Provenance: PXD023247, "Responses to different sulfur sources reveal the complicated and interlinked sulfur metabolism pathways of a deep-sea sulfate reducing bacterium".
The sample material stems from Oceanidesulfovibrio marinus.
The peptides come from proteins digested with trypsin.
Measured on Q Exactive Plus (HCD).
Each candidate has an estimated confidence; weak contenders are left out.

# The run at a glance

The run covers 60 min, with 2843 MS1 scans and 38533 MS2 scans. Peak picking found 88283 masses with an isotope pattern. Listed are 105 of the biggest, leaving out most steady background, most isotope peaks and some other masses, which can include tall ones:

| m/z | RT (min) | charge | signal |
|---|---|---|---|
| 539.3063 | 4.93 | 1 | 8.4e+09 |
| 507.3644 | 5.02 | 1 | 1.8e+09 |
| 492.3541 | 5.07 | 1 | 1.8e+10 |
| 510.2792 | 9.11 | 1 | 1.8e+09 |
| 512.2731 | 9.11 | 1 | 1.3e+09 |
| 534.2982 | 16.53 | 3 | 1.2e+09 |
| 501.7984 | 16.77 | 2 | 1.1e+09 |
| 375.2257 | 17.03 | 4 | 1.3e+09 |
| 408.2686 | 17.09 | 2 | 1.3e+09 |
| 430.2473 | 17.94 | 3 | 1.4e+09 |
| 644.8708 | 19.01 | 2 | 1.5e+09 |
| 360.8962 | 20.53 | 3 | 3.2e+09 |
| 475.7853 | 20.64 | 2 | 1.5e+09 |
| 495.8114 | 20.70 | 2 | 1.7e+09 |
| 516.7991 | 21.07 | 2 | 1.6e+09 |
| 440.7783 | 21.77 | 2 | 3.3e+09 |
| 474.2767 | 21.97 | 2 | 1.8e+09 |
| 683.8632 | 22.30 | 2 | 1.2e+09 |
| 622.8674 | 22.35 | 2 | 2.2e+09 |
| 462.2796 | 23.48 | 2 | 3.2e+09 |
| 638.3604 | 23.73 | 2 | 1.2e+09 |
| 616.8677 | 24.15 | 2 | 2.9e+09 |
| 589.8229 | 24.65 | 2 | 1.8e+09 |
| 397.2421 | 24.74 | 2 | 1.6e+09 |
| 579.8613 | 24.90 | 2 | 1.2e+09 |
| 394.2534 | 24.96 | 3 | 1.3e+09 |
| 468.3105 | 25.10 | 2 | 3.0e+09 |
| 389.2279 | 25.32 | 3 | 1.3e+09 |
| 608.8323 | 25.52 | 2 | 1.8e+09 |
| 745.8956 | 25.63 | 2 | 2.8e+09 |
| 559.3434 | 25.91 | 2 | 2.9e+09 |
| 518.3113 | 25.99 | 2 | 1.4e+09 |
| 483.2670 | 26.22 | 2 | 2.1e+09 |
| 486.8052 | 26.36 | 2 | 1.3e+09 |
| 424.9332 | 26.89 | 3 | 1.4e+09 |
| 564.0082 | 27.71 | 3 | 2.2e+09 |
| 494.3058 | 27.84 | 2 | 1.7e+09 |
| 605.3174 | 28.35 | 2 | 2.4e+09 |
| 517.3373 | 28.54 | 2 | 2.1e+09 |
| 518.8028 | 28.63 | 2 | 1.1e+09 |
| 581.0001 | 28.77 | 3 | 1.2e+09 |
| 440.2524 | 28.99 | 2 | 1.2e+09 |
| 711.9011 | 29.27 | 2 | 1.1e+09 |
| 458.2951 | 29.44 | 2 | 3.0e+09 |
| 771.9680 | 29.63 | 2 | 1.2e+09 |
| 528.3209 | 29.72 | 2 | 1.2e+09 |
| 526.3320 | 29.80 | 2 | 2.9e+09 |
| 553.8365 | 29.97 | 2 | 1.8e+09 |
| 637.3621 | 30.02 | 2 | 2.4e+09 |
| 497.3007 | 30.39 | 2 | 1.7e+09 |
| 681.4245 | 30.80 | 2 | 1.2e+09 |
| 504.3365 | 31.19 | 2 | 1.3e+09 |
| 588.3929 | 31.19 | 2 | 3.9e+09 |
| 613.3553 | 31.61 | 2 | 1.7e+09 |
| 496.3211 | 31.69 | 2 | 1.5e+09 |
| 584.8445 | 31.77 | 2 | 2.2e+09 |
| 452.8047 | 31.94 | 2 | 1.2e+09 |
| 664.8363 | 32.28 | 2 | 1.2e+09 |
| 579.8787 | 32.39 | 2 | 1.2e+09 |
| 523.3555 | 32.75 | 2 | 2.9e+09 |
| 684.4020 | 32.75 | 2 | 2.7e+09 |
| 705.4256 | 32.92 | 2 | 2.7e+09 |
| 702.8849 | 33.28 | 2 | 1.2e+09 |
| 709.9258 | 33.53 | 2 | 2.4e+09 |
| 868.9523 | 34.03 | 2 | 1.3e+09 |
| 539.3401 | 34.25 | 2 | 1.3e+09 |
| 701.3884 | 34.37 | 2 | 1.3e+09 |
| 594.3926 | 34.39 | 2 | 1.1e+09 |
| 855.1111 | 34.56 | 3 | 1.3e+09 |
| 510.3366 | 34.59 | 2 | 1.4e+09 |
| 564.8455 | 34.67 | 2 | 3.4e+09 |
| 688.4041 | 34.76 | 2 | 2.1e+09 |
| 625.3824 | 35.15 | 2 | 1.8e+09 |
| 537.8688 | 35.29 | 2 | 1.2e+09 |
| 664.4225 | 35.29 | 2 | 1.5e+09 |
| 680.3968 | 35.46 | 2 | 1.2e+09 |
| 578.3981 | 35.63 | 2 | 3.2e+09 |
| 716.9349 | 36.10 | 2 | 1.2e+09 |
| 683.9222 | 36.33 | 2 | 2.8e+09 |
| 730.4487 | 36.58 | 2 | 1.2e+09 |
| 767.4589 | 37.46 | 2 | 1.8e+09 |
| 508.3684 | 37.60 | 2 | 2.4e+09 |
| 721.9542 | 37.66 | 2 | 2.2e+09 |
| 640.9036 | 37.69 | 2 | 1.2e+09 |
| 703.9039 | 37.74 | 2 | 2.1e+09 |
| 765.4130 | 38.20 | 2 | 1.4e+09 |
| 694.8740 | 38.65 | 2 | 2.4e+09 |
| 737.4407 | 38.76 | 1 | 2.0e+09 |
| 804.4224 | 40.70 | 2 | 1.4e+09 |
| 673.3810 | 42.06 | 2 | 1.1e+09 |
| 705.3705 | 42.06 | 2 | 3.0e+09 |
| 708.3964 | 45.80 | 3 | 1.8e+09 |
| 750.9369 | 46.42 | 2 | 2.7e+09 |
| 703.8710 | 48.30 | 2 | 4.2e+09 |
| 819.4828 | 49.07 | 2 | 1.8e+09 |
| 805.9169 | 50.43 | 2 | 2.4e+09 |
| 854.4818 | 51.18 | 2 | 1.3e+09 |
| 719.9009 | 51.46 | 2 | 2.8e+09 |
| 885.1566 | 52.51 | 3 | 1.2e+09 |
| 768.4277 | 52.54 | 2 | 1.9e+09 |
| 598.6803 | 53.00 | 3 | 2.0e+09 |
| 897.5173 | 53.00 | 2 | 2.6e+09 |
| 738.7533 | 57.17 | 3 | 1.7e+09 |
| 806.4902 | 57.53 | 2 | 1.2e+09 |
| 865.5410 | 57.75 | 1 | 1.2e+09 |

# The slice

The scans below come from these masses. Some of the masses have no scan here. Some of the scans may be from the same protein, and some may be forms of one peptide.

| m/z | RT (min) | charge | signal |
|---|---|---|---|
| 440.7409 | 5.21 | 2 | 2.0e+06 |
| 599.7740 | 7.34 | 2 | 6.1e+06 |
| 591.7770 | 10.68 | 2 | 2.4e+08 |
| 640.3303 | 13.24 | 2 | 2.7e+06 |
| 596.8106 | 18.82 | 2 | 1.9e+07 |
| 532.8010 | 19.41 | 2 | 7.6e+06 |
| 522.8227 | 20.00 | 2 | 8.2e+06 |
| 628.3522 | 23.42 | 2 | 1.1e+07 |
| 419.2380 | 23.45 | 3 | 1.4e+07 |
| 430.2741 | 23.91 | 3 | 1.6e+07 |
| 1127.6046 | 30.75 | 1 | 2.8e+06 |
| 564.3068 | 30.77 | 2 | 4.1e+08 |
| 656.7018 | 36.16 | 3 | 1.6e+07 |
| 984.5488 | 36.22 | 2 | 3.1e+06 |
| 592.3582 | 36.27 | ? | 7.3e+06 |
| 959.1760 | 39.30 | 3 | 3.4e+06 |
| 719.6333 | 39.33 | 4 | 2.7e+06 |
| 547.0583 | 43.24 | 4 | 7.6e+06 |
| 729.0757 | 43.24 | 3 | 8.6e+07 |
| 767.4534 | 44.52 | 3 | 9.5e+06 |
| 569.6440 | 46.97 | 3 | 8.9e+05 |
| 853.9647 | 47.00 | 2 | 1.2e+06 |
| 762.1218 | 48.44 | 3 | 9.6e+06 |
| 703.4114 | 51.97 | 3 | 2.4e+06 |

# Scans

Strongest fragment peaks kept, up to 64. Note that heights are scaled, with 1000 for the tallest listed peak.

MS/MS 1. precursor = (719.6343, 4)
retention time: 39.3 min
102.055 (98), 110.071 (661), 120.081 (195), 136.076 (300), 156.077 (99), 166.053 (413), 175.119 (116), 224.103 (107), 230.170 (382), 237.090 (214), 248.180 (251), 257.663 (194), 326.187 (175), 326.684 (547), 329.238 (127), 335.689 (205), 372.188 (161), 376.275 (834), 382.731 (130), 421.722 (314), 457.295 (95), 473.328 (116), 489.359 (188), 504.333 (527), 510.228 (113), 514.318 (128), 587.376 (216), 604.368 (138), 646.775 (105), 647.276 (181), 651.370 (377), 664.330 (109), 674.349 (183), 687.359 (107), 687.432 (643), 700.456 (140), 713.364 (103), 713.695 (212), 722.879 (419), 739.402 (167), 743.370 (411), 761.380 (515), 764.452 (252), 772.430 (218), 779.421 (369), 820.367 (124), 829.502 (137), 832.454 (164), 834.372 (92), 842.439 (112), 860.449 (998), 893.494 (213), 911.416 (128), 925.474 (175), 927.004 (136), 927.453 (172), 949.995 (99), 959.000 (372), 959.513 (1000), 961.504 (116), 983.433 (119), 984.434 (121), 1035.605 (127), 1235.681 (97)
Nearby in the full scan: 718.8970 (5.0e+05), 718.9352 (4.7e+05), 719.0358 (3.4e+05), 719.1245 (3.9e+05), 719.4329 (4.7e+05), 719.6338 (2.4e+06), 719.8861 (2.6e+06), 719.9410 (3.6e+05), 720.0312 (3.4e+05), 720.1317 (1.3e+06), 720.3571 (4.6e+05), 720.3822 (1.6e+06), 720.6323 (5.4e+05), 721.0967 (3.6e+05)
Plausible peptides:
- [+229.1629]-NLGC[+57.0215]SVVPSGPGNTATQIEIM[+15.9949]QK[+229.1629], 0.99
From: Phenylacetate--CoA ligase (DQK91_10110, A0A6P1ZHX6)
Peaks accounted for: 102.055 [immonium E], 230.170 [cleaved tag], 326.187 [y3(2+)], 376.275 [y1], 382.731 [y4(2+)], 457.295 [b2], 504.333 [y2], 510.228 [int. PSGPGN], 514.318 [b3], 651.370 [y3], 674.349 [b4], 700.456 [y4-CH4SO], 743.370 [b5-H2O], 761.380 [b5], 764.452 [y4], 829.502 [y5-CH4SO], 832.454 [a6], 842.439 [b6-H2O], 860.449 [b6], 893.494 [y5], 927.004 [y16-CH4SO(2+)], 949.995 [y16-H2O(2+)], 959.000 [y16(2+)], 959.513 [b7], 1235.681 [y8]

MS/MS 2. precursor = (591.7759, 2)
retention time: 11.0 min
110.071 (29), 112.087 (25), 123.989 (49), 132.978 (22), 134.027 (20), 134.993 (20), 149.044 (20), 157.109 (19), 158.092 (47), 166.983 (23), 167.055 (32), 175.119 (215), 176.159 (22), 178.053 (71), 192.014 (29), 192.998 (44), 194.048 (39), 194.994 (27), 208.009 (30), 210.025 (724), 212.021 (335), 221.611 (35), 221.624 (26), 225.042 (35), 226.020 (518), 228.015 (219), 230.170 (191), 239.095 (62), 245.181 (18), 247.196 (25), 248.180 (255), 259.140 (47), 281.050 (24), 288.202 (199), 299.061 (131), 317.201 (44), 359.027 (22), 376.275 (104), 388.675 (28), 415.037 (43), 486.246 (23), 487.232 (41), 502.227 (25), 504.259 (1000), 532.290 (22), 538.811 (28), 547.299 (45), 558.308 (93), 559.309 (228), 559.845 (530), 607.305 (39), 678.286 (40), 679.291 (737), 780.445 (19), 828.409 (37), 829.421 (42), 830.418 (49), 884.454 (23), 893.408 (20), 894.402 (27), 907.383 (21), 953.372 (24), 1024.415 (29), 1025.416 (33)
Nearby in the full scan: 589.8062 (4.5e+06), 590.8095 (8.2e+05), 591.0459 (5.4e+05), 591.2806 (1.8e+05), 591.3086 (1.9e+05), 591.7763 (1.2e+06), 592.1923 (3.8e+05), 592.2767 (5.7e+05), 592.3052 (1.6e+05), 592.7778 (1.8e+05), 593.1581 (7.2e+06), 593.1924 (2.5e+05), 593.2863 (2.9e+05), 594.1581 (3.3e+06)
Plausible peptides:
- [+229.1629]-SSC[+57.0215]DPMTR, 0.95
From: Fumarate hydratase (DQK91_19500, A0A6M4XCU9)
Peaks accounted for: 112.087 [immonium R-NH3], 157.109 [y1-H2O], 158.092 [y1-NH3], 175.119 [y1], 230.170 [cleaved tag], 259.140 [y2-NH3], 317.201 [b1], 486.246 [y4-H2O], 487.232 [y4-NH3], 504.259 [y4], 679.291 [b4], 907.383 [b6]

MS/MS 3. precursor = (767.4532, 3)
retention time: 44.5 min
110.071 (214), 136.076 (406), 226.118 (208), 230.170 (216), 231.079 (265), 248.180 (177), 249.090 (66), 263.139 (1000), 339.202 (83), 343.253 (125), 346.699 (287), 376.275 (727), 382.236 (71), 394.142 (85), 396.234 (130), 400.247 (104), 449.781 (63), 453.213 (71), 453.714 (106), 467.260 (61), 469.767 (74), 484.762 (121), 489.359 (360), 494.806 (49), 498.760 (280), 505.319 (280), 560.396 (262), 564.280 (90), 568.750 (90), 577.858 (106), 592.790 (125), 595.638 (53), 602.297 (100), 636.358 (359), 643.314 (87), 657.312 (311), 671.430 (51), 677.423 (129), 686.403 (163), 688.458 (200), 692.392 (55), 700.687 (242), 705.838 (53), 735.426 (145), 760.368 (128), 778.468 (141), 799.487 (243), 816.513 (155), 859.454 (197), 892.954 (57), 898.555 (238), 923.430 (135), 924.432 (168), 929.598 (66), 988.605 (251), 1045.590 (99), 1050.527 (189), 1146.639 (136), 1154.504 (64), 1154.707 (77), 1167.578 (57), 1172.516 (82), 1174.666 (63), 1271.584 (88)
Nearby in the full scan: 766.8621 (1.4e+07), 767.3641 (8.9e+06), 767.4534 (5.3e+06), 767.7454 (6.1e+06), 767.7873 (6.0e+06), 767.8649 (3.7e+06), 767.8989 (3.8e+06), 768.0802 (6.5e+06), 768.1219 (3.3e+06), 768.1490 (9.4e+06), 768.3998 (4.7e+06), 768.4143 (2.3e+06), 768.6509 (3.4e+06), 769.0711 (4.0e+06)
Plausible peptides:
- [+229.1629]-LSQQLVM[+15.9949]TPQLQQAIK[+229.1629], 0.99
From: RNA polymerase factor sigma-54 (rpoN, A0A6P1ZBH7)
Peaks accounted for: 230.170 [cleaved tag], 339.202 [int. PQL], 343.253 [b1], 376.275 [y1], 400.247 [y5-NH3(2+)], 467.260 [int. PQLQ], 489.359 [y2], 560.396 [y3], 577.858 [y8(2+)], 671.430 [y4-NH3], 686.403 [b4], 688.458 [y4], 799.487 [b5], 816.513 [y5], 898.555 [b6], 929.598 [y6], 1045.590 [b7], 1146.639 [b8], 1154.707 [y8]
Likely co-fragmented peptide: [+229.1629]-MGVQVDHMGEPLTGMIK[+229.1629], 3+, precursor 767.75. Ions: 677.423 [y4], 778.468 [y5], 859.454 [b6], 988.605 [y7], 1174.666 [y9]

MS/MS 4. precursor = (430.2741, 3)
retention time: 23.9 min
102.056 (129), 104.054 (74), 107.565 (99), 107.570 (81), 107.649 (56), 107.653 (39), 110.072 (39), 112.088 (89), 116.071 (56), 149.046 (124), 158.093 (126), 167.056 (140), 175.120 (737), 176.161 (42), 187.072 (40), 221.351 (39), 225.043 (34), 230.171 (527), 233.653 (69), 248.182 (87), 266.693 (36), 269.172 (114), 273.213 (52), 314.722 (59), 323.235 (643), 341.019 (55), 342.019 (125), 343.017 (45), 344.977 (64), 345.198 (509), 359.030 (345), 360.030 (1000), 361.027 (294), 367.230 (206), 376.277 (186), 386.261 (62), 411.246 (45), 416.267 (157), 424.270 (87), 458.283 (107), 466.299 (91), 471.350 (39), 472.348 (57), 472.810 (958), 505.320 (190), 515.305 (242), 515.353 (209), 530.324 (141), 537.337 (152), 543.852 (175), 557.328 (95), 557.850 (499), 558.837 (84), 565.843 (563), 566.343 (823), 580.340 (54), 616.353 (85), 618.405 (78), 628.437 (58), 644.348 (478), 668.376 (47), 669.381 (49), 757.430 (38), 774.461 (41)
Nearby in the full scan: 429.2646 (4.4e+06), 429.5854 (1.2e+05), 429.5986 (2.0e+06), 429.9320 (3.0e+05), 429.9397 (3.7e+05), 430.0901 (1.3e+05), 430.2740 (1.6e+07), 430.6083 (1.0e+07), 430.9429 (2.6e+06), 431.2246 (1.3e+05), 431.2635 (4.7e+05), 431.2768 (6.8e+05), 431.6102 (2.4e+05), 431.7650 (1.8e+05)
Plausible peptides:
- [+229.1629]-DLGELK[+229.1629]R, 0.90
From: Phenylacetate--CoA ligase (DQK91_10110, A0A6P1ZHX6)
Peaks accounted for: 102.056 [immonium E], 112.088 [immonium R-NH3], 158.093 [y1-NH3], 175.120 [y1], 187.072 [int. GE], 230.171 [cleaved tag], 266.693 [y2(2+)], 314.722 [y3-NH3(2+)], 323.235 [y3(2+)], 345.198 [b1], 416.267 [y5(2+)], 424.270 [parent-H2O(3+)], 458.283 [b2], 471.350 [int. LK[+229.1629]], 472.810 [y6(2+)], 515.305 [b3], 515.353 [y2-NH3], 557.850 [b6(2+)], 616.353 [a4], 628.437 [y3-NH3], 644.348 [b4], 757.430 [b5]

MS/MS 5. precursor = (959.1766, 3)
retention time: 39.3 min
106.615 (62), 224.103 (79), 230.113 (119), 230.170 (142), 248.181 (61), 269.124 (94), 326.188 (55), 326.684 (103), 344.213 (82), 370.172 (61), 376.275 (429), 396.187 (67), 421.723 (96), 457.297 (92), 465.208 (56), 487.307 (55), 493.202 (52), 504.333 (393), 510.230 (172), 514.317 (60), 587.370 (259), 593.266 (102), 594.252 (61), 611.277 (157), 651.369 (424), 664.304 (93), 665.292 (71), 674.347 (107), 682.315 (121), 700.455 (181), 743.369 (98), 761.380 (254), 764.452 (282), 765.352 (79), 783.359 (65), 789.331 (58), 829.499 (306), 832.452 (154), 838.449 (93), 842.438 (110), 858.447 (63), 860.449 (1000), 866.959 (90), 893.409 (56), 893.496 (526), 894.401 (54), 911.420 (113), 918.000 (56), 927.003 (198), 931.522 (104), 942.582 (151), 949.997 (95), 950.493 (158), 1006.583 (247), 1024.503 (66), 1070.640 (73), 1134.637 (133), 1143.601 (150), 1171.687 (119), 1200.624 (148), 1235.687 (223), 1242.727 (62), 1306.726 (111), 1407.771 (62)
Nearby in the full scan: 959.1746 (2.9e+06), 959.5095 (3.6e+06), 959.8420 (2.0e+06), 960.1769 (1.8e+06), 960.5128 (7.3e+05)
Same neutral mass as scan 1, in a different charge state and at about the same time. Recurring here: scan 1's b6, y1, y2, y3, y3(2+), y4, y5 and y8.
Plausible peptides:
- [+229.1629]-NLGC[+57.0215]SVVPSGPGNTATQIEIM[+15.9949]QK[+229.1629], 0.99
From: Phenylacetate--CoA ligase (DQK91_10110, A0A6P1ZHX6)
Peaks accounted for: 230.113 [int. TQ], 230.170 [cleaved tag], 269.124 [int. PGN], 326.188 [y3(2+)], 344.213 [b1], 370.172 [int. PGNT], 376.275 [y1], 396.187 [int. PSGPG], 457.297 [b2], 487.307 [y2-NH3], 504.333 [y2], 510.230 [int. PSGPGN], 514.317 [b3], 587.370 [y3-CH4SO], 651.369 [y3], 674.347 [b4], 700.455 [y4-CH4SO], 743.369 [b5-H2O], 761.380 [b5], 764.452 [y4], 829.499 [y5-CH4SO], 832.452 [a6], 838.449 [y13(2+)], 842.438 [b6-H2O], 858.447 [y14-NH3(2+)], 860.449 [b6], 866.959 [y14(2+)], 893.496 [y5], 942.582 [y6-CH4SO], 949.997 [y16-H2O(2+)], 950.493 [y16-NH3(2+)], 1006.583 [y6], 1070.640 [y7-CH4SO], 1134.637 [y7], 1143.601 [b9], 1171.687 [y8-CH4SO], 1200.624 [b10], 1235.687 [y8], 1242.727 [y9-CH4SO], 1306.726 [y9], 1407.771 [y10]

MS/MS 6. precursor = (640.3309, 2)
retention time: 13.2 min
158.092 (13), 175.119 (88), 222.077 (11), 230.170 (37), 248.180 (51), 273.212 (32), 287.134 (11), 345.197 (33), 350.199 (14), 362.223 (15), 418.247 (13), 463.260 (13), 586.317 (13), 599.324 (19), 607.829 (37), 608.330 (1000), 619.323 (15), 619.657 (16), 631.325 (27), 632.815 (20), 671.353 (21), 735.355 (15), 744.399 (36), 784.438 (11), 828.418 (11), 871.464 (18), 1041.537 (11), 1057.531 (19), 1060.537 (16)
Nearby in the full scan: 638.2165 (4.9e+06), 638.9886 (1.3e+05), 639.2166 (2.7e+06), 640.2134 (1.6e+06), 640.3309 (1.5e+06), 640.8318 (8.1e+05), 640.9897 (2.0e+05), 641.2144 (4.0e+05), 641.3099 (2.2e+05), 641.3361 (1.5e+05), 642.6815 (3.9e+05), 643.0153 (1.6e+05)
Plausible peptides:
- [+229.1629]-DTM[+15.9949]AALQER, 0.90
From: tRNA-specific 2-thiouridylase MnmA (mnmA, A0ABX6NMF9)
Peaks accounted for: 158.092 [y1-NH3], 175.119 [y1], 230.170 [cleaved tag], 287.134 [y2-NH3], 345.197 [b1], 418.247 [a2], 599.324 [y5-NH3], 608.330 [parent-CH4SO(2+)], 631.325 [parent-H2O(2+)], 671.353 [b5-CH4SO], 735.355 [b5], 784.438 [b6-CH4SO], 871.464 [y8-CH4SO], 1041.537 [b8-CH4SO]

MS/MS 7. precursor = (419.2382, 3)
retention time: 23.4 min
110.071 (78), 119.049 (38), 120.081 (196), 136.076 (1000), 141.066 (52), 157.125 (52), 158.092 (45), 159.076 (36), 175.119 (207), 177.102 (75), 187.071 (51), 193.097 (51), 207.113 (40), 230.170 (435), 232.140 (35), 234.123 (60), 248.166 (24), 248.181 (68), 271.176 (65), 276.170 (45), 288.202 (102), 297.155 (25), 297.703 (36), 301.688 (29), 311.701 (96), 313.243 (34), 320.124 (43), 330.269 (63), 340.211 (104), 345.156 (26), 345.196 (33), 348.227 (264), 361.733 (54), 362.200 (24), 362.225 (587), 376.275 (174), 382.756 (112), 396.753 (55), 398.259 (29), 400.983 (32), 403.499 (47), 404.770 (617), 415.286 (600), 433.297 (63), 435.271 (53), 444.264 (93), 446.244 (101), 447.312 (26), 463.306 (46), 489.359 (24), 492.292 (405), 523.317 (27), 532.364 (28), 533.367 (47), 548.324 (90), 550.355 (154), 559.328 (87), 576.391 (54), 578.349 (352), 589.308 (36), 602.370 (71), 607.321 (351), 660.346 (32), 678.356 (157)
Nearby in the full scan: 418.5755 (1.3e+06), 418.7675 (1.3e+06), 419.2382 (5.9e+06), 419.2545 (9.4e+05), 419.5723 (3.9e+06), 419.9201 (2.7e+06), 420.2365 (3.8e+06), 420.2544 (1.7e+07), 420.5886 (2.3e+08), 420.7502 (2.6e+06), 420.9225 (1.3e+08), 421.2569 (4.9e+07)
Plausible peptides:
- K[+229.1629]GYADGFLR, 0.98
From: Fumarate hydratase (DQK91_19500, A0A6M4XCU9)
Peaks accounted for: 120.081 [immonium F], 136.076 [immonium Y], 158.092 [y1-NH3], 159.076 [int. AD-CO], 175.119 [y1], 187.071 [int. AD], 230.170 [cleaved tag], 271.176 [y2-NH3], 288.202 [y2], 320.124 [int. DGF], 330.269 [a1], 398.259 [b2-NH3], 415.286 [b2], 435.271 [y3], 492.292 [y4], 550.355 [a3], 578.349 [b3], 589.308 [y5-H2O], 607.321 [y5], 660.346 [y6-H2O], 678.356 [y6]

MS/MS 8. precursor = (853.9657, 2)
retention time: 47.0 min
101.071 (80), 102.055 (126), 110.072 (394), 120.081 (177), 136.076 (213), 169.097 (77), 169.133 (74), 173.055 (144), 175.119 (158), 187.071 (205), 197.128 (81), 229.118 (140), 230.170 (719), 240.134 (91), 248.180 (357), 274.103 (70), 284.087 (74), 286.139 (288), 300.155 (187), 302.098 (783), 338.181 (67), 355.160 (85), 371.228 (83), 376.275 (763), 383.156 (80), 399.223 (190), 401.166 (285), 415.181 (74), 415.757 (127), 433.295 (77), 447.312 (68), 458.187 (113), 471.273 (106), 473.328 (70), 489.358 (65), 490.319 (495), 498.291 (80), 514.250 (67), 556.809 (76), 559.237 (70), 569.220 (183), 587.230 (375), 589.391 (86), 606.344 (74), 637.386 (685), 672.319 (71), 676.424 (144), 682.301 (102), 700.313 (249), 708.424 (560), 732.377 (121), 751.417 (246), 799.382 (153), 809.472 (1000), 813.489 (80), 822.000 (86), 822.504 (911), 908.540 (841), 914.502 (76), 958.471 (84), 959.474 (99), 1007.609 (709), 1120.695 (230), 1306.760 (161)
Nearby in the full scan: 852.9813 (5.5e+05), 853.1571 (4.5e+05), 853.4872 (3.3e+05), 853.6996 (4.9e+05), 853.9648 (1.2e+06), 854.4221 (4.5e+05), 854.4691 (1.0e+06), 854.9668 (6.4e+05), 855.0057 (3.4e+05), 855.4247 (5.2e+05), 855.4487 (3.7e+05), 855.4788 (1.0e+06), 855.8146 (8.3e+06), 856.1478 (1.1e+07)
Plausible peptides:
- DGEVGEIVVTAFNK[+229.1629], 0.99
From: Phenylacetate--CoA ligase (DQK91_10110, A0A6P1ZHX6)
Peaks accounted for: 102.055 [immonium E], 120.081 [immonium F], 173.055 [b2], 187.071 [int. GE], 229.118 [int. EV], 230.170 [cleaved tag], 274.103 [a3], 284.087 [b3-H2O], 286.139 [int. GEV], 300.155 [int. GEI], 302.098 [b3], 371.228 [int. VVTA], 376.275 [y1], 383.156 [b4-H2O], 399.223 [int. VGEI], 401.166 [b4], 415.181 [int. EVGE], 458.187 [b5], 490.319 [y2], 559.237 [a6], 569.220 [b6-H2O], 587.230 [b6], 637.386 [y3], 672.319 [a7], 682.301 [b7-H2O], 700.313 [b7], 708.424 [y4], 799.382 [b8], 809.472 [y5], 908.540 [y6], 1007.609 [y7], 1120.695 [y8], 1306.760 [y10]

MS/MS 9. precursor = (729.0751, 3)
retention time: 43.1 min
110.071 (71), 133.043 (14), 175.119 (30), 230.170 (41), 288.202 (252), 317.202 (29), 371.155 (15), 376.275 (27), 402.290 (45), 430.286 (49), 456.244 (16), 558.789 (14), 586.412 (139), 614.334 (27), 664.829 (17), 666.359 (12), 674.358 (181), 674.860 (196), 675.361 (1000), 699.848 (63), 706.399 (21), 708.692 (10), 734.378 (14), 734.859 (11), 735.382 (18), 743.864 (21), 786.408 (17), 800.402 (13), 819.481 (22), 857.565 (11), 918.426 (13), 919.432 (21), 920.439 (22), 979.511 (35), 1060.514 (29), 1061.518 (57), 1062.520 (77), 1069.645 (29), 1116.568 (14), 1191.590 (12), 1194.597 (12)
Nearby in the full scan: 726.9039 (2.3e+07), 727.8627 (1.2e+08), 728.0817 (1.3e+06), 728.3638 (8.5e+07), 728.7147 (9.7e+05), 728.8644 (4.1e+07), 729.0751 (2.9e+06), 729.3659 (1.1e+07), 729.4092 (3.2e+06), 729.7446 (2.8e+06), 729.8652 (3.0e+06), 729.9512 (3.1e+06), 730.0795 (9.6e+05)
Plausible peptides:
- [+229.1629]-TFVEIC[+57.0215]HPDTGIPLK[+229.1629], 0.98
From: Phenylacetate--CoA ligase (DQK91_10110, A0A6P1ZHX6)
Peaks accounted for: 110.071 [immonium H], 133.043 [immonium C(cam)], 230.170 [cleaved tag], 371.155 [int. PDTG], 376.275 [y1], 558.789 [b7(2+)], 586.412 [y3], 664.829 [b9(2+)], 674.860 [y10-H2O(2+)], 675.361 [y10-NH3(2+)], 706.399 [b4], 734.859 [b11-H2O(2+)], 743.864 [b11(2+)], 800.402 [b12(2+)], 819.481 [b5], 857.565 [y6], 979.511 [b6], 1069.645 [y8], 1116.568 [b7]

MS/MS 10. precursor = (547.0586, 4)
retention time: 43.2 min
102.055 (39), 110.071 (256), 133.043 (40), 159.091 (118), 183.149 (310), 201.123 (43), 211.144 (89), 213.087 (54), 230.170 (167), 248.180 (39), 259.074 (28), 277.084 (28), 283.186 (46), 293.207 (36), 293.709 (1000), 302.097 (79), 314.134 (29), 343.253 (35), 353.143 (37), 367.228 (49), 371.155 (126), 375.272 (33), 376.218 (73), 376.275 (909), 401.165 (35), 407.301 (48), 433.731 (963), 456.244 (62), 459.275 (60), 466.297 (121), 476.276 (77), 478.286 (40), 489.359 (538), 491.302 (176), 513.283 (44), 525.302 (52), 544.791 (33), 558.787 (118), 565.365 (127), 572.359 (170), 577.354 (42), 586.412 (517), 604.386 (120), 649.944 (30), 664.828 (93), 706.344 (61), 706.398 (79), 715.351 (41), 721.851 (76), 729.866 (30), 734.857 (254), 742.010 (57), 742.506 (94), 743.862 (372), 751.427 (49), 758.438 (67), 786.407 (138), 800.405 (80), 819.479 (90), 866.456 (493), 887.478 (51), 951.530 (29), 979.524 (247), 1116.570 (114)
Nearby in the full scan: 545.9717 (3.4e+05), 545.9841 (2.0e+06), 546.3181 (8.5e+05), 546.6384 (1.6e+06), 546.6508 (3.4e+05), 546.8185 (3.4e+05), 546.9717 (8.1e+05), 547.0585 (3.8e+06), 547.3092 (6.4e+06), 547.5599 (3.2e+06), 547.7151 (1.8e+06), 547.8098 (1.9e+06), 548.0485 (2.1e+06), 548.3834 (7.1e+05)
Same neutral mass as scan 9, in a different charge state and at about the same time. Shared peaks include scan 9's b5, b7, b7(2+), b9(2+), b11(2+), b12(2+), y1 and y3.
Plausible peptides:
- [+229.1629]-TFVEIC[+57.0215]HPDTGIPLK[+229.1629], 0.99
From: Phenylacetate--CoA ligase (DQK91_10110, A0A6P1ZHX6)
Peaks accounted for: 102.055 [immonium E], 110.071 [immonium H], 133.043 [immonium C(cam)], 183.149 [int. IP-CO], 211.144 [int. IP], 213.087 [int. PD], 230.170 [cleaved tag], 293.709 [y3(2+)], 314.134 [int. PDT], 371.155 [int. PDTG], 376.275 [y1], 456.244 [y10(3+)], 478.286 [b2], 489.359 [y2], 558.787 [b7(2+)], 577.354 [b3], 586.412 [y3], 664.828 [b9(2+)], 706.344 [b10-H2O(2+)], 706.398 [b4], 715.351 [b10(2+)], 734.857 [b11-H2O(2+)], 743.862 [b11(2+)], 800.405 [b12(2+)], 819.479 [b5], 1116.570 [b7]
Likely co-fragmented peptide: [+229.1629]-QTIWEM[+15.9949]LDK[+229.1629], 3+, precursor 546.64. Ions: 459.275 [b2], 491.302 [y2], 572.359 [b3], 604.386 [y3], 758.438 [b4], 887.478 [b5]

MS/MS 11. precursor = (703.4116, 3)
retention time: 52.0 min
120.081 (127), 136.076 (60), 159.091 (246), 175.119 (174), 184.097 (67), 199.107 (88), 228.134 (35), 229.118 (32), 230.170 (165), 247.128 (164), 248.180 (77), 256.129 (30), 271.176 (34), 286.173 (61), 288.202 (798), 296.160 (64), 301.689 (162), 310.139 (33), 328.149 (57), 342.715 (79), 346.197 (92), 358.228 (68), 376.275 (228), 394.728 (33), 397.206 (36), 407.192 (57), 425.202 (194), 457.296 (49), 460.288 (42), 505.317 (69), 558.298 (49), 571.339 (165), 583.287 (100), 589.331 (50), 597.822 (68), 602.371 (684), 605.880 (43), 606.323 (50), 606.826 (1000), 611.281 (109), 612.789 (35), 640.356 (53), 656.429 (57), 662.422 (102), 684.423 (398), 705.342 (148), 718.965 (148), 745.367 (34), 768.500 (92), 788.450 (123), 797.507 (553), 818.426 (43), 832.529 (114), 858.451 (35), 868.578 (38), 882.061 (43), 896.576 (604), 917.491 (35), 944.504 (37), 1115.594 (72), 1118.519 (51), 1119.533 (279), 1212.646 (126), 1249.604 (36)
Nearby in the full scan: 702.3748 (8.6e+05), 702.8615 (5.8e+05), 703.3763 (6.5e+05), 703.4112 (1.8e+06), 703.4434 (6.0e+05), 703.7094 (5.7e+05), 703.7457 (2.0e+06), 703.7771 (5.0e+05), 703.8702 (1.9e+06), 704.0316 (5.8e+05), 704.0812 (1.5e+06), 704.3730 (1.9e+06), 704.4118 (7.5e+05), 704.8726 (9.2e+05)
Plausible peptides:
- [+229.1629]-QVNLLVPPTEWPEK[+229.1629], 0.99
From: tRNA-specific 2-thiouridylase MnmA (mnmA, A0ABX6NMF9)
Peaks accounted for: 159.091 [immonium W], 199.107 [int. PT], 228.134 [int. NL], 230.170 [cleaved tag], 296.160 [int. PPT], 301.689 [y3(2+)], 310.139 [int. PTE-H2O], 328.149 [int. PTE], 358.228 [b1], 376.275 [y1], 394.728 [y4(2+)], 425.202 [int. PPTE], 457.296 [b2], 505.317 [y2], 558.298 [y7(2+)], 571.339 [b3], 597.822 [y8-H2O(2+)], 602.371 [y3], 606.826 [y8(2+)], 611.281 [int. PPTEW], 656.429 [a4], 684.423 [b4], 788.450 [y4], 797.507 [b5], 868.578 [a6], 896.576 [b6], 917.491 [y5], 1115.594 [y7], 1212.646 [y8]

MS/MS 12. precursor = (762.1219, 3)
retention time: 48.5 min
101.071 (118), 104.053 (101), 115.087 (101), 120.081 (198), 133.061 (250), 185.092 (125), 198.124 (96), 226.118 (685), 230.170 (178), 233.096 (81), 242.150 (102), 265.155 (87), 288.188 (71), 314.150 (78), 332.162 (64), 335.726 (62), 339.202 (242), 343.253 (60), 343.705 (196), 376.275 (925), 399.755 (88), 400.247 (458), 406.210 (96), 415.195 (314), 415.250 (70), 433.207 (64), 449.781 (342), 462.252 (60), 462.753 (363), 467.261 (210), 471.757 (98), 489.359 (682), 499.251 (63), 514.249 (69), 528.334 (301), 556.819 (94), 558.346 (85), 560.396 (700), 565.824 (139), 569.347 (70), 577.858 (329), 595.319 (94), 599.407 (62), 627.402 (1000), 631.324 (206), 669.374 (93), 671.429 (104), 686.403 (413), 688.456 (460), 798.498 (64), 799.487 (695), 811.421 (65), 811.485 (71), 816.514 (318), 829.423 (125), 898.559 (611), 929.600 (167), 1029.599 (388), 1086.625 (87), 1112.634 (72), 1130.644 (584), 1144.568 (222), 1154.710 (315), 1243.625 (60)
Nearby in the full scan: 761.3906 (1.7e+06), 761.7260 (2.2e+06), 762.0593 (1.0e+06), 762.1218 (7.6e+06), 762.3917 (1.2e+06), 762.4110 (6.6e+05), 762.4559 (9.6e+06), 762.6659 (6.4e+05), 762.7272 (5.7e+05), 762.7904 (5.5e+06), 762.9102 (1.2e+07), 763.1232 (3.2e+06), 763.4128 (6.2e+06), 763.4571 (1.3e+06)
Compared with scan 3, the neutral mass is about 15.99 Da lighter. The peaks in common include that scan's y1, y2, y3, y4, y5, y6, y8 and y8(2+). Shifted by that mass: that scan's b7 to 1029.599, b8 to 1130.644.
Plausible peptides:
- [+229.1629]-LSQQLVMTPQLQQAIK[+229.1629], 0.99
From: RNA polymerase factor sigma-54 (rpoN, A0A6P1ZBH7)
Peaks accounted for: 101.071 [immonium Q], 104.053 [immonium M], 198.124 [int. PQ-CO], 226.118 [int. PQ], 230.170 [cleaved tag], 233.096 [int. MT], 242.150 [int. QL], 332.162 [int. VMT], 339.202 [int. PQL], 343.253 [b1], 376.275 [y1], 400.247 [y5-NH3(2+)], 467.261 [int. PQLQ], 489.359 [y2], 558.346 [b3], 560.396 [y3], 569.347 [y8-NH3(2+)], 577.858 [y8(2+)], 595.319 [int. PQLQQ], 669.374 [b4-NH3], 671.429 [y4-NH3], 686.403 [b4], 688.456 [y4], 799.487 [b5], 816.514 [y5], 898.559 [b6], 929.600 [y6], 1029.599 [b7], 1112.634 [b8-H2O], 1130.644 [b8], 1154.710 [y8]

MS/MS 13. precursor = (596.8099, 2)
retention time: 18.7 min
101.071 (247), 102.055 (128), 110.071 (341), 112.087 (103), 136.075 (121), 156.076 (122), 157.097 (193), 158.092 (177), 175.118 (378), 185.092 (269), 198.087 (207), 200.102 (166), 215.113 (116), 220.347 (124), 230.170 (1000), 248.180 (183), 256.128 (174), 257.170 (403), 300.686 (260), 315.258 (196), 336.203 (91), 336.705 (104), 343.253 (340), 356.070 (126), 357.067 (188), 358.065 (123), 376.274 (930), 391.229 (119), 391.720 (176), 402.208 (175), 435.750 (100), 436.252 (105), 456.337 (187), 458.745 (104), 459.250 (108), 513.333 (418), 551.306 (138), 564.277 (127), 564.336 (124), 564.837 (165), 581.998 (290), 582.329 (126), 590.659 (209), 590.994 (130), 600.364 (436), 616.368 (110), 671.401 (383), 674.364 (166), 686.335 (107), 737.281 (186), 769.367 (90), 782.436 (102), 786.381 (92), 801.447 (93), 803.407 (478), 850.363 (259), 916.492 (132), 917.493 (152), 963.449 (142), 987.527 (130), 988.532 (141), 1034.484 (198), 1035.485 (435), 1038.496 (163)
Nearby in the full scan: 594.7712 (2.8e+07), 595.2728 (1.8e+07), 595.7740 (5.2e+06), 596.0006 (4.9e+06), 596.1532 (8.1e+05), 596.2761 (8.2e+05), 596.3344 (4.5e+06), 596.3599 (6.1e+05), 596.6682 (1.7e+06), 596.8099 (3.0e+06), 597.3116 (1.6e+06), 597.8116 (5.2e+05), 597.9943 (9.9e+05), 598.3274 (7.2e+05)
Plausible peptides:
- [+229.1629]-LIC[+57.0215]QGC[+57.0215]GR, 0.99
From: Transcriptional repressor (DQK91_16980, A0A6P1ZEC3)
Peaks accounted for: 101.071 [immonium Q], 112.087 [immonium R-NH3], 158.092 [y1-NH3], 175.118 [y1], 215.113 [y2-NH3], 230.170 [cleaved tag], 315.258 [a1], 343.253 [b1], 456.337 [b2], 616.368 [b3], 737.281 [y6], 801.447 [b5], 850.363 [y7]

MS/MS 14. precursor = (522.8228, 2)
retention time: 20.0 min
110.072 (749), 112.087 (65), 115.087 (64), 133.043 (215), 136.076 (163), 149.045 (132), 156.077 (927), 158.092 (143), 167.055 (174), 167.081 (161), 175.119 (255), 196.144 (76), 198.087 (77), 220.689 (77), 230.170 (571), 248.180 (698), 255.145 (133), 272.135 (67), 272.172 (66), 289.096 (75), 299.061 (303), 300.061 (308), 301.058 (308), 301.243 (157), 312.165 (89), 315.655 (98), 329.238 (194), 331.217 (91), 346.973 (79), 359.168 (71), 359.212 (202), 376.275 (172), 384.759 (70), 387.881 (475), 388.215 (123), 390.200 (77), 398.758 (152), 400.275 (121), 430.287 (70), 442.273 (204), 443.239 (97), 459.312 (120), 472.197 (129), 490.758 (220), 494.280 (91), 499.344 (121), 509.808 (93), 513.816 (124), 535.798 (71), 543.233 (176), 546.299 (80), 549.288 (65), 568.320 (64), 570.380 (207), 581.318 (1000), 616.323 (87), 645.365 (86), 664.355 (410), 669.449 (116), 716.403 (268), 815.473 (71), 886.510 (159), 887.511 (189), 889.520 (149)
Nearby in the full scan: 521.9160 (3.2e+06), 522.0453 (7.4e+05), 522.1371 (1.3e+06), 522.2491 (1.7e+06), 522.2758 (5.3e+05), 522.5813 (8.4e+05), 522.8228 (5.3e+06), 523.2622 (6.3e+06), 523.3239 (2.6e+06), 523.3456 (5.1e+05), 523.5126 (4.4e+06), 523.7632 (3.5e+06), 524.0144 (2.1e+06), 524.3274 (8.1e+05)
Plausible peptides:
- [+229.1629]-VAVAVSGGR, 0.99
From: tRNA-specific 2-thiouridylase MnmA (mnmA, A0ABX6NMF9)
Peaks accounted for: 112.087 [immonium R-NH3], 158.092 [y1-NH3], 175.119 [y1], 230.170 [cleaved tag], 272.135 [y3-NH3], 301.243 [a1], 329.238 [b1], 359.168 [y4-NH3], 400.275 [b2], 499.344 [b3], 513.816 [parent-H2O(2+)], 546.299 [y6], 570.380 [b4], 645.365 [y7], 669.449 [b5], 716.403 [y8]

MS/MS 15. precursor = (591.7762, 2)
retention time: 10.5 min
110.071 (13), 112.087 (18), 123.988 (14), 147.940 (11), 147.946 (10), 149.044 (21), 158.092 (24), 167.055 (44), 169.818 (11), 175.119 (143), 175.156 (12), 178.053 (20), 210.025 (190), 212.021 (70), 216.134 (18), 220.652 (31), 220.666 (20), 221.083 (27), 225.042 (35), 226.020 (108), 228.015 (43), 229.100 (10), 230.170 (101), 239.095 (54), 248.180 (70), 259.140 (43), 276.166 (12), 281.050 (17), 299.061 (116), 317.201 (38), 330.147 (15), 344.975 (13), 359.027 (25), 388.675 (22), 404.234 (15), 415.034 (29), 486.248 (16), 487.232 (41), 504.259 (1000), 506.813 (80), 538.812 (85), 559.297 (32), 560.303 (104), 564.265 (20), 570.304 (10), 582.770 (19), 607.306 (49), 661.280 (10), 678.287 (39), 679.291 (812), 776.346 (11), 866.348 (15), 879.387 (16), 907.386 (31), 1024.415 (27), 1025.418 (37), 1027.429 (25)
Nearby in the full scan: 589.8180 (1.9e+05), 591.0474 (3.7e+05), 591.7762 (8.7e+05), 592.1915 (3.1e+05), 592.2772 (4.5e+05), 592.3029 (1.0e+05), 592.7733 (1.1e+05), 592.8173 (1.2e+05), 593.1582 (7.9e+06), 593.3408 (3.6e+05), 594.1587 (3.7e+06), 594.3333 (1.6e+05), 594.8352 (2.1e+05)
The same precursor as scan 2. Recurring here: that scan's b1, b4, b6, y1 and y4.
Plausible peptides:
- [+229.1629]-SSC[+57.0215]DPMTR, 0.99
From: Fumarate hydratase (DQK91_19500, A0A6M4XCU9)
Peaks accounted for: 112.087 [immonium R-NH3], 158.092 [y1-NH3], 175.119 [y1], 229.100 [int. PM], 230.170 [cleaved tag], 259.140 [y2-NH3], 276.166 [y2], 317.201 [b1], 330.147 [int. PMT], 404.234 [b2], 486.248 [y4-H2O], 487.232 [y4-NH3], 504.259 [y4], 564.265 [b3], 582.770 [parent-H2O(2+)], 661.280 [b4-H2O], 679.291 [b4], 776.346 [b5], 866.348 [y7], 879.387 [a6], 907.386 [b6]

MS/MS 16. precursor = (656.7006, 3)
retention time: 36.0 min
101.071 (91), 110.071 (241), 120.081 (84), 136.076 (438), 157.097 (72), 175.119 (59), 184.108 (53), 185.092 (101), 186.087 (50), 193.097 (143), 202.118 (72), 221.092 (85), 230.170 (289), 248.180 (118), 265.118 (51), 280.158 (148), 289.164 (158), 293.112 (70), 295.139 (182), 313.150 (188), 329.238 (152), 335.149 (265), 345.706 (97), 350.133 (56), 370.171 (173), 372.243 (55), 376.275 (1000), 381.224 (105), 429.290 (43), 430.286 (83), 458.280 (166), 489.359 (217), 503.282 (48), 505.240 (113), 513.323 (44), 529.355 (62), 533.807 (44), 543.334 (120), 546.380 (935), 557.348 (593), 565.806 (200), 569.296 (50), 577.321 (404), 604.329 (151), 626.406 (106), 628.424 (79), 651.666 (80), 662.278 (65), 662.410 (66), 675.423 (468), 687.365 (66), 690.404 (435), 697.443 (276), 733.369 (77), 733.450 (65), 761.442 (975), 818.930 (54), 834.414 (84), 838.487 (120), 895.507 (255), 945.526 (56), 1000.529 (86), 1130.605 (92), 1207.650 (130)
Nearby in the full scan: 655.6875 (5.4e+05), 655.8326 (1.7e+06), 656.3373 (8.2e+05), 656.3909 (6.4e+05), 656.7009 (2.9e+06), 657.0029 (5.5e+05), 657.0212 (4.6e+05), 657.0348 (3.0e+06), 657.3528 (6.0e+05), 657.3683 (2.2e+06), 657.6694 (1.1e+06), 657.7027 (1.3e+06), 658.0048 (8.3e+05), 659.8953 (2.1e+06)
Plausible peptides:
- [+229.1629]-VTM[+15.9949]LAPSQGYEGIK[+229.1629], 0.99
From: Fumarate hydratase (DQK91_19500, A0A6M4XCU9)
Peaks accounted for: 101.071 [immonium Q], 136.076 [immonium Y], 157.097 [int. PS-CO], 185.092 [int. PS], 186.087 [int. QG], 193.097 [int. GY-CO], 221.092 [int. GY], 230.170 [cleaved tag], 265.118 [int. YE-CO], 293.112 [int. YE], 295.139 [int. PSQ-H2O], 313.150 [int. PSQ], 329.238 [b1], 350.133 [int. GYE], 370.171 [int. PSQG], 376.275 [y1], 430.286 [b2], 489.359 [y2], 503.282 [y7-H2O(2+)], 513.323 [b3-CH4SO], 529.355 [y3-NH3], 546.380 [y3], 577.321 [b3], 604.329 [y9(2+)], 626.406 [b4-CH4SO], 662.278 [int. PSQGYE], 662.410 [a4], 675.423 [y4], 690.404 [b4], 697.443 [b5-CH4SO], 733.450 [a5], 761.442 [b5], 838.487 [y5], 895.507 [y6], 945.526 [b7], 1130.605 [b9], 1207.650 [y9]

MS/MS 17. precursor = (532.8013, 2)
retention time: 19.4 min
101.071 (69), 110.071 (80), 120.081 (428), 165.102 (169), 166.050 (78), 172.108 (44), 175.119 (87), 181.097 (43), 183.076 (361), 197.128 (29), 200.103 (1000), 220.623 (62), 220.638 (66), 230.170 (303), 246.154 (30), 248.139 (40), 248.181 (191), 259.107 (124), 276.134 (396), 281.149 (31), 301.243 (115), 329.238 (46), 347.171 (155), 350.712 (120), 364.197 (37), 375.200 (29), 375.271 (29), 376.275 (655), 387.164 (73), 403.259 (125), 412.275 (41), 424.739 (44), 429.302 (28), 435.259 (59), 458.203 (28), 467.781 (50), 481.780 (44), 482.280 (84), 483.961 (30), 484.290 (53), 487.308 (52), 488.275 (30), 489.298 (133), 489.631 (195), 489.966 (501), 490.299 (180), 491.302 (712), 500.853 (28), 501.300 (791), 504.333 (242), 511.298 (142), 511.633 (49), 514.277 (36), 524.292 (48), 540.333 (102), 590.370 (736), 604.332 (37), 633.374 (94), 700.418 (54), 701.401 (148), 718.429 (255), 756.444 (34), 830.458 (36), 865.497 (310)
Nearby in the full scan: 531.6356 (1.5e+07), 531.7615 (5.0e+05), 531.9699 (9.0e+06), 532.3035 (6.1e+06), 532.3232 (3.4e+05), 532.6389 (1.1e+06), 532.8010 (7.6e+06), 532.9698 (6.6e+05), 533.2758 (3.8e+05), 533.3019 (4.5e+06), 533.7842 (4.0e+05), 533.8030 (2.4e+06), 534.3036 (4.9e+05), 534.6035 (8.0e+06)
Plausible peptides:
- AQFQVDK[+229.1629], 0.98
From: Phenylacetate--CoA ligase (DQK91_10110, A0A6P1ZHX6)
Peaks accounted for: 101.071 [immonium Q], 120.081 [immonium F], 172.108 [a2], 183.076 [b2-NH3], 200.103 [b2], 230.170 [cleaved tag], 248.139 [int. QF-CO], 276.134 [int. QF], 347.171 [b3], 350.712 [y4-H2O(2+)], 375.200 [int. FQV], 376.275 [y1], 424.739 [y5-NH3(2+)], 458.203 [b4-NH3], 488.275 [y6-H2O(2+)], 491.302 [y2], 524.292 [parent-NH3(2+)], 590.370 [y3], 700.418 [y4-H2O], 701.401 [y4-NH3], 718.429 [y4], 865.497 [y5]

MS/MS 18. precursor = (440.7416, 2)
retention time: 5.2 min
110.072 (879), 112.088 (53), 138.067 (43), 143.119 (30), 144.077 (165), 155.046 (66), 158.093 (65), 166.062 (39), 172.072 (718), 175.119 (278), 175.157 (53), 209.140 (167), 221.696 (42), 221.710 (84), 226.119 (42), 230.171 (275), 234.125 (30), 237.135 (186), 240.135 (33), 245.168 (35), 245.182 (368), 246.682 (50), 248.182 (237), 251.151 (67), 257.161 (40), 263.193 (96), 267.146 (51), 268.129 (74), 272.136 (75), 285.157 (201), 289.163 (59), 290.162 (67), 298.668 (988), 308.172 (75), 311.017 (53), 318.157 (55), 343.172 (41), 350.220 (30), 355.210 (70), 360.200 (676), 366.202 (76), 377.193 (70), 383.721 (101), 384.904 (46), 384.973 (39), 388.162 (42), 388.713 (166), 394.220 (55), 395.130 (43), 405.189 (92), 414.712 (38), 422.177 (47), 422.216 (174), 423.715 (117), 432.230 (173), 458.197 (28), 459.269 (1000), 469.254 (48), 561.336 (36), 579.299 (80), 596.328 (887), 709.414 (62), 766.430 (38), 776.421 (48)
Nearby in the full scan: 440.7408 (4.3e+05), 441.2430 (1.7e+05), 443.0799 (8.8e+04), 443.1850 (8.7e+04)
Plausible peptides:
- NGLHVANR, 0.99
From: Phenylacetate--CoA ligase (DQK91_10110, A0A6P1ZHX6)
Peaks accounted for: 110.072 [immonium H], 112.088 [immonium R-NH3], 144.077 [a2], 155.046 [b2-NH3], 158.093 [y1-NH3], 172.072 [b2], 175.119 [y1], 209.140 [int. HV-CO], 237.135 [int. HV], 251.151 [int. LH], 257.161 [a3], 267.146 [b3-H2O], 268.129 [b3-NH3], 272.136 [y2-NH3], 285.157 [b3], 289.163 [y2], 298.668 [y5(2+)], 308.172 [int. GLH], 343.172 [y3-NH3], 350.220 [int. LHV], 355.210 [y6(2+)], 360.200 [y3], 383.721 [y7(2+)], 394.220 [a4], 405.189 [b4-NH3], 422.216 [b4], 432.230 [parent-NH3(2+)], 459.269 [y4], 579.299 [y5-NH3], 596.328 [y5], 709.414 [y6], 766.430 [y7]

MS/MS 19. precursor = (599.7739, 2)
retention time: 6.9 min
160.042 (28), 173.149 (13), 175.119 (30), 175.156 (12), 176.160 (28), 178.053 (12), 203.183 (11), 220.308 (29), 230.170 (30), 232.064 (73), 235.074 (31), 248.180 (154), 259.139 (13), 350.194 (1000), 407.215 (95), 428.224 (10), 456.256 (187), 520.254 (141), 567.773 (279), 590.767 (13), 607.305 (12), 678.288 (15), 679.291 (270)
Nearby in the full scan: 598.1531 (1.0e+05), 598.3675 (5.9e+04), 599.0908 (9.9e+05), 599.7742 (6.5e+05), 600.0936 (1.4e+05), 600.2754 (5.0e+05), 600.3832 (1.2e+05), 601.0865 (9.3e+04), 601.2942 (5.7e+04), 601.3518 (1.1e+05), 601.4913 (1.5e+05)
Compared with scan 15, this peptide measures about 16.00 Da heavier. Recurring here: that scan's b4 and y1. Moved by the same mass: scan 15's y4 to 520.254.
Plausible peptides:
- [+229.1629]-SSC[+57.0215]DPM[+15.9949]TR, 0.90
From: Fumarate hydratase (DQK91_19500, A0A6M4XCU9)
Peaks accounted for: 175.119 [y1], 230.170 [cleaved tag], 259.139 [y2-NH3], 456.256 [y4-CH4SO], 520.254 [y4], 567.773 [parent-CH4SO(2+)], 590.767 [parent-H2O(2+)], 679.291 [b4]

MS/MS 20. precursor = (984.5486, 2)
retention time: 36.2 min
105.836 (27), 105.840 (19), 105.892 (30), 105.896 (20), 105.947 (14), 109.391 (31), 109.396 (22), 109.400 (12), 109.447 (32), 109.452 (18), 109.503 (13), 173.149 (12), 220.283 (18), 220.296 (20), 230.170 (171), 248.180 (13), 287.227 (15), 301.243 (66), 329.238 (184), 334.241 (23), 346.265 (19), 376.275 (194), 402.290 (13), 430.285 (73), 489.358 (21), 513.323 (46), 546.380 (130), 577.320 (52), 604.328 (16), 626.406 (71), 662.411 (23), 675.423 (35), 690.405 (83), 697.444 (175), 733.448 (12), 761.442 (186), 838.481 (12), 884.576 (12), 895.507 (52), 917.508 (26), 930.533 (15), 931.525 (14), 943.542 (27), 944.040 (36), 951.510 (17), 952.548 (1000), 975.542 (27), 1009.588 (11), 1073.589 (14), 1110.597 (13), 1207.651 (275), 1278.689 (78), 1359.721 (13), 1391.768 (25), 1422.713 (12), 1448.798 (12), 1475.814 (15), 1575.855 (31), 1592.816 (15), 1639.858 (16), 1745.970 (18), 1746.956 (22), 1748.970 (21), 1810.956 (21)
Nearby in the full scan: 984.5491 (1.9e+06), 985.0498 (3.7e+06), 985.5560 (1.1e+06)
The same neutral mass as scan 16, in a different charge state and at about the same time. Shared peaks include that scan's y1, y2, y3, y4, y5, y6, y9 and y9(2+).
Plausible peptides:
- [+229.1629]-VTM[+15.9949]LAPSQGYEGIK[+229.1629], 0.99
From: Fumarate hydratase (DQK91_19500, A0A6M4XCU9)
Peaks accounted for: 230.170 [cleaved tag], 301.243 [a1], 329.238 [b1], 376.275 [y1], 402.290 [a2], 430.285 [b2], 489.358 [y2], 513.323 [b3-CH4SO], 546.380 [y3], 577.320 [b3], 604.328 [y9(2+)], 626.406 [b4-CH4SO], 662.411 [a4], 675.423 [y4], 690.405 [b4], 697.444 [b5-CH4SO], 733.448 [a5], 761.442 [b5], 838.481 [y5], 895.507 [y6], 952.548 [parent-CH4SO(2+)], 975.542 [parent-H2O(2+)], 1009.588 [b8-CH4SO], 1073.589 [b8], 1110.597 [y8], 1207.651 [y9], 1278.689 [y10], 1391.768 [y11], 1422.713 [b11], 1575.855 [y13-CH4SO], 1592.816 [b13], 1639.858 [y13]

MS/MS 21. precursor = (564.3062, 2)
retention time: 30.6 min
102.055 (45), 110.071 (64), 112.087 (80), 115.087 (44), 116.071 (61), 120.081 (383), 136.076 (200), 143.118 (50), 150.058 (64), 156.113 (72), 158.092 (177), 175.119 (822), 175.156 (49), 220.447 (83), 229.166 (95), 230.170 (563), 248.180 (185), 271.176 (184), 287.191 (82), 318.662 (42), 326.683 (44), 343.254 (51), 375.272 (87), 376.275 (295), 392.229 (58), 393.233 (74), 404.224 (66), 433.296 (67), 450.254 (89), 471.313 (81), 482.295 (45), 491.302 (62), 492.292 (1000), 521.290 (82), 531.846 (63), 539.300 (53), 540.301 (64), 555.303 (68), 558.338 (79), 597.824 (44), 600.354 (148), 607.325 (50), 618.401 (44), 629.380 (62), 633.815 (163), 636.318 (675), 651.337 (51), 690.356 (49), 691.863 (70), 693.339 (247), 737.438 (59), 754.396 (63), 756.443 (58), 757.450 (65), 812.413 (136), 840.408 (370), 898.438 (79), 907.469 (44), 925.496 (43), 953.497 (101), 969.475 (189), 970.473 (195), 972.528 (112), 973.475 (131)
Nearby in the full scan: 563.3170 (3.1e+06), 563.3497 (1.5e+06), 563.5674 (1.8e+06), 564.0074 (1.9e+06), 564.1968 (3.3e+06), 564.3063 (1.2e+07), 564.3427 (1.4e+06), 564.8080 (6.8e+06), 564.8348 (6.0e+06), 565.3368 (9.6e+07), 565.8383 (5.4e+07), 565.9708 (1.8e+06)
Against scan 7, the neutral mass is about 128.09 Da lighter. Shared peaks include that scan's y1, y4 and y5. Shifted by that mass: that scan's b2 to 287.191 (b1 here), b3 to 450.254 (b2 here).
Plausible peptides:
- [+229.1629]-GYADGFLR, 0.99
From: Fumarate hydratase (DQK91_19500, A0A6M4XCU9)
Peaks accounted for: 112.087 [immonium R-NH3], 120.081 [immonium F], 136.076 [immonium Y], 158.092 [y1-NH3], 175.119 [y1], 230.170 [cleaved tag], 271.176 [y2-NH3], 287.191 [b1], 450.254 [b2], 492.292 [y4], 521.290 [b3], 555.303 [parent-H2O(2+)], 607.325 [y5], 636.318 [b4], 693.339 [b5], 812.413 [a6], 840.408 [b6], 925.496 [a7], 953.497 [b7]

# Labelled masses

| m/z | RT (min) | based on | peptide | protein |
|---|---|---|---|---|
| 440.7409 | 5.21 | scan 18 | NGLHVANR | Phenylacetate--CoA ligase (A0A6P1ZHX6) |
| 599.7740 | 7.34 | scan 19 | [+229.1629]-SSC[+57.0215]DPM[+15.9949]TR | Fumarate hydratase (A0A6M4XCU9) |
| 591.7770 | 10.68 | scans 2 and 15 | [+229.1629]-SSC[+57.0215]DPMTR | Fumarate hydratase (A0A6M4XCU9) |
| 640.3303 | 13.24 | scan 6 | [+229.1629]-DTM[+15.9949]AALQER | mnmA |
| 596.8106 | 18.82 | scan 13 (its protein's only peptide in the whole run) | [+229.1629]-LIC[+57.0215]QGC[+57.0215]GR | Transcriptional repressor (A0A6P1ZEC3) (rests on one peptide) |
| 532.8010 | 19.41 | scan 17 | AQFQVDK[+229.1629] | Phenylacetate--CoA ligase (A0A6P1ZHX6) |
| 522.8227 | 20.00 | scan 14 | [+229.1629]-VAVAVSGGR | mnmA |
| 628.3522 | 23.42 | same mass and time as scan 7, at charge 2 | K[+229.1629]GYADGFLR | Fumarate hydratase (A0A6M4XCU9) |
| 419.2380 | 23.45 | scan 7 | K[+229.1629]GYADGFLR | Fumarate hydratase (A0A6M4XCU9) |
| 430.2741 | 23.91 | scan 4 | [+229.1629]-DLGELK[+229.1629]R | Phenylacetate--CoA ligase (A0A6P1ZHX6) |
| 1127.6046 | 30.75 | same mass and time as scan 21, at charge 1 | [+229.1629]-GYADGFLR | Fumarate hydratase (A0A6M4XCU9) |
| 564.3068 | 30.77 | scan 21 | [+229.1629]-GYADGFLR | Fumarate hydratase (A0A6M4XCU9) |
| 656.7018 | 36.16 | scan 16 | [+229.1629]-VTM[+15.9949]LAPSQGYEGIK[+229.1629] | Fumarate hydratase (A0A6M4XCU9) |
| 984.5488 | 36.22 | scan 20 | [+229.1629]-VTM[+15.9949]LAPSQGYEGIK[+229.1629] | Fumarate hydratase (A0A6M4XCU9) |
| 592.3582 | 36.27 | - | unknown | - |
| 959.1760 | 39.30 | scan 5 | [+229.1629]-NLGC[+57.0215]SVVPSGPGNTATQIEIM[+15.9949]QK[+229.1629] | Phenylacetate--CoA ligase (A0A6P1ZHX6) |
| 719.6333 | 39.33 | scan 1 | [+229.1629]-NLGC[+57.0215]SVVPSGPGNTATQIEIM[+15.9949]QK[+229.1629] | Phenylacetate--CoA ligase (A0A6P1ZHX6) |
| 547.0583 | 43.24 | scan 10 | [+229.1629]-TFVEIC[+57.0215]HPDTGIPLK[+229.1629] | Phenylacetate--CoA ligase (A0A6P1ZHX6) |
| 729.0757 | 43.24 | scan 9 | [+229.1629]-TFVEIC[+57.0215]HPDTGIPLK[+229.1629] | Phenylacetate--CoA ligase (A0A6P1ZHX6) |
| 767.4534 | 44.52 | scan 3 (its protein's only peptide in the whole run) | [+229.1629]-LSQQLVM[+15.9949]TPQLQQAIK[+229.1629] | rpoN (rests on one peptide) |
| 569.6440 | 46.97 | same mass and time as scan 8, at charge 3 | DGEVGEIVVTAFNK[+229.1629] | Phenylacetate--CoA ligase (A0A6P1ZHX6) |
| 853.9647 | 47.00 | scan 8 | DGEVGEIVVTAFNK[+229.1629] | Phenylacetate--CoA ligase (A0A6P1ZHX6) |
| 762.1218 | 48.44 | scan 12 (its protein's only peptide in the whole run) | [+229.1629]-LSQQLVMTPQLQQAIK[+229.1629] | rpoN (rests on one peptide) |
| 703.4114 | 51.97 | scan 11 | [+229.1629]-QVNLLVPPTEWPEK[+229.1629] | mnmA |

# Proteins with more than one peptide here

- Scans 1, 4, 5, 8, 9, 10, 17 and 18: 6 peptides of Phenylacetate--CoA ligase (DQK91_10110, A0A6P1ZHX6). These scans cover residues 51-57, 92-98, 155-177 and 256-292 of its 421 residues.
- Scans 2, 7, 15, 16, 19, 20 and 21: 4 peptides of Fumarate hydratase (DQK91_19500, A0A6M4XCU9). These scans cover residues 98-106, 108-115 and 153-166 of its 278 residues.
- Scans 6, 11 and 14: 3 peptides of tRNA-specific 2-thiouridylase MnmA (mnmA, A0ABX6NMF9). These scans cover residues 52-60, 215-223 and 323-336 of its 397 residues.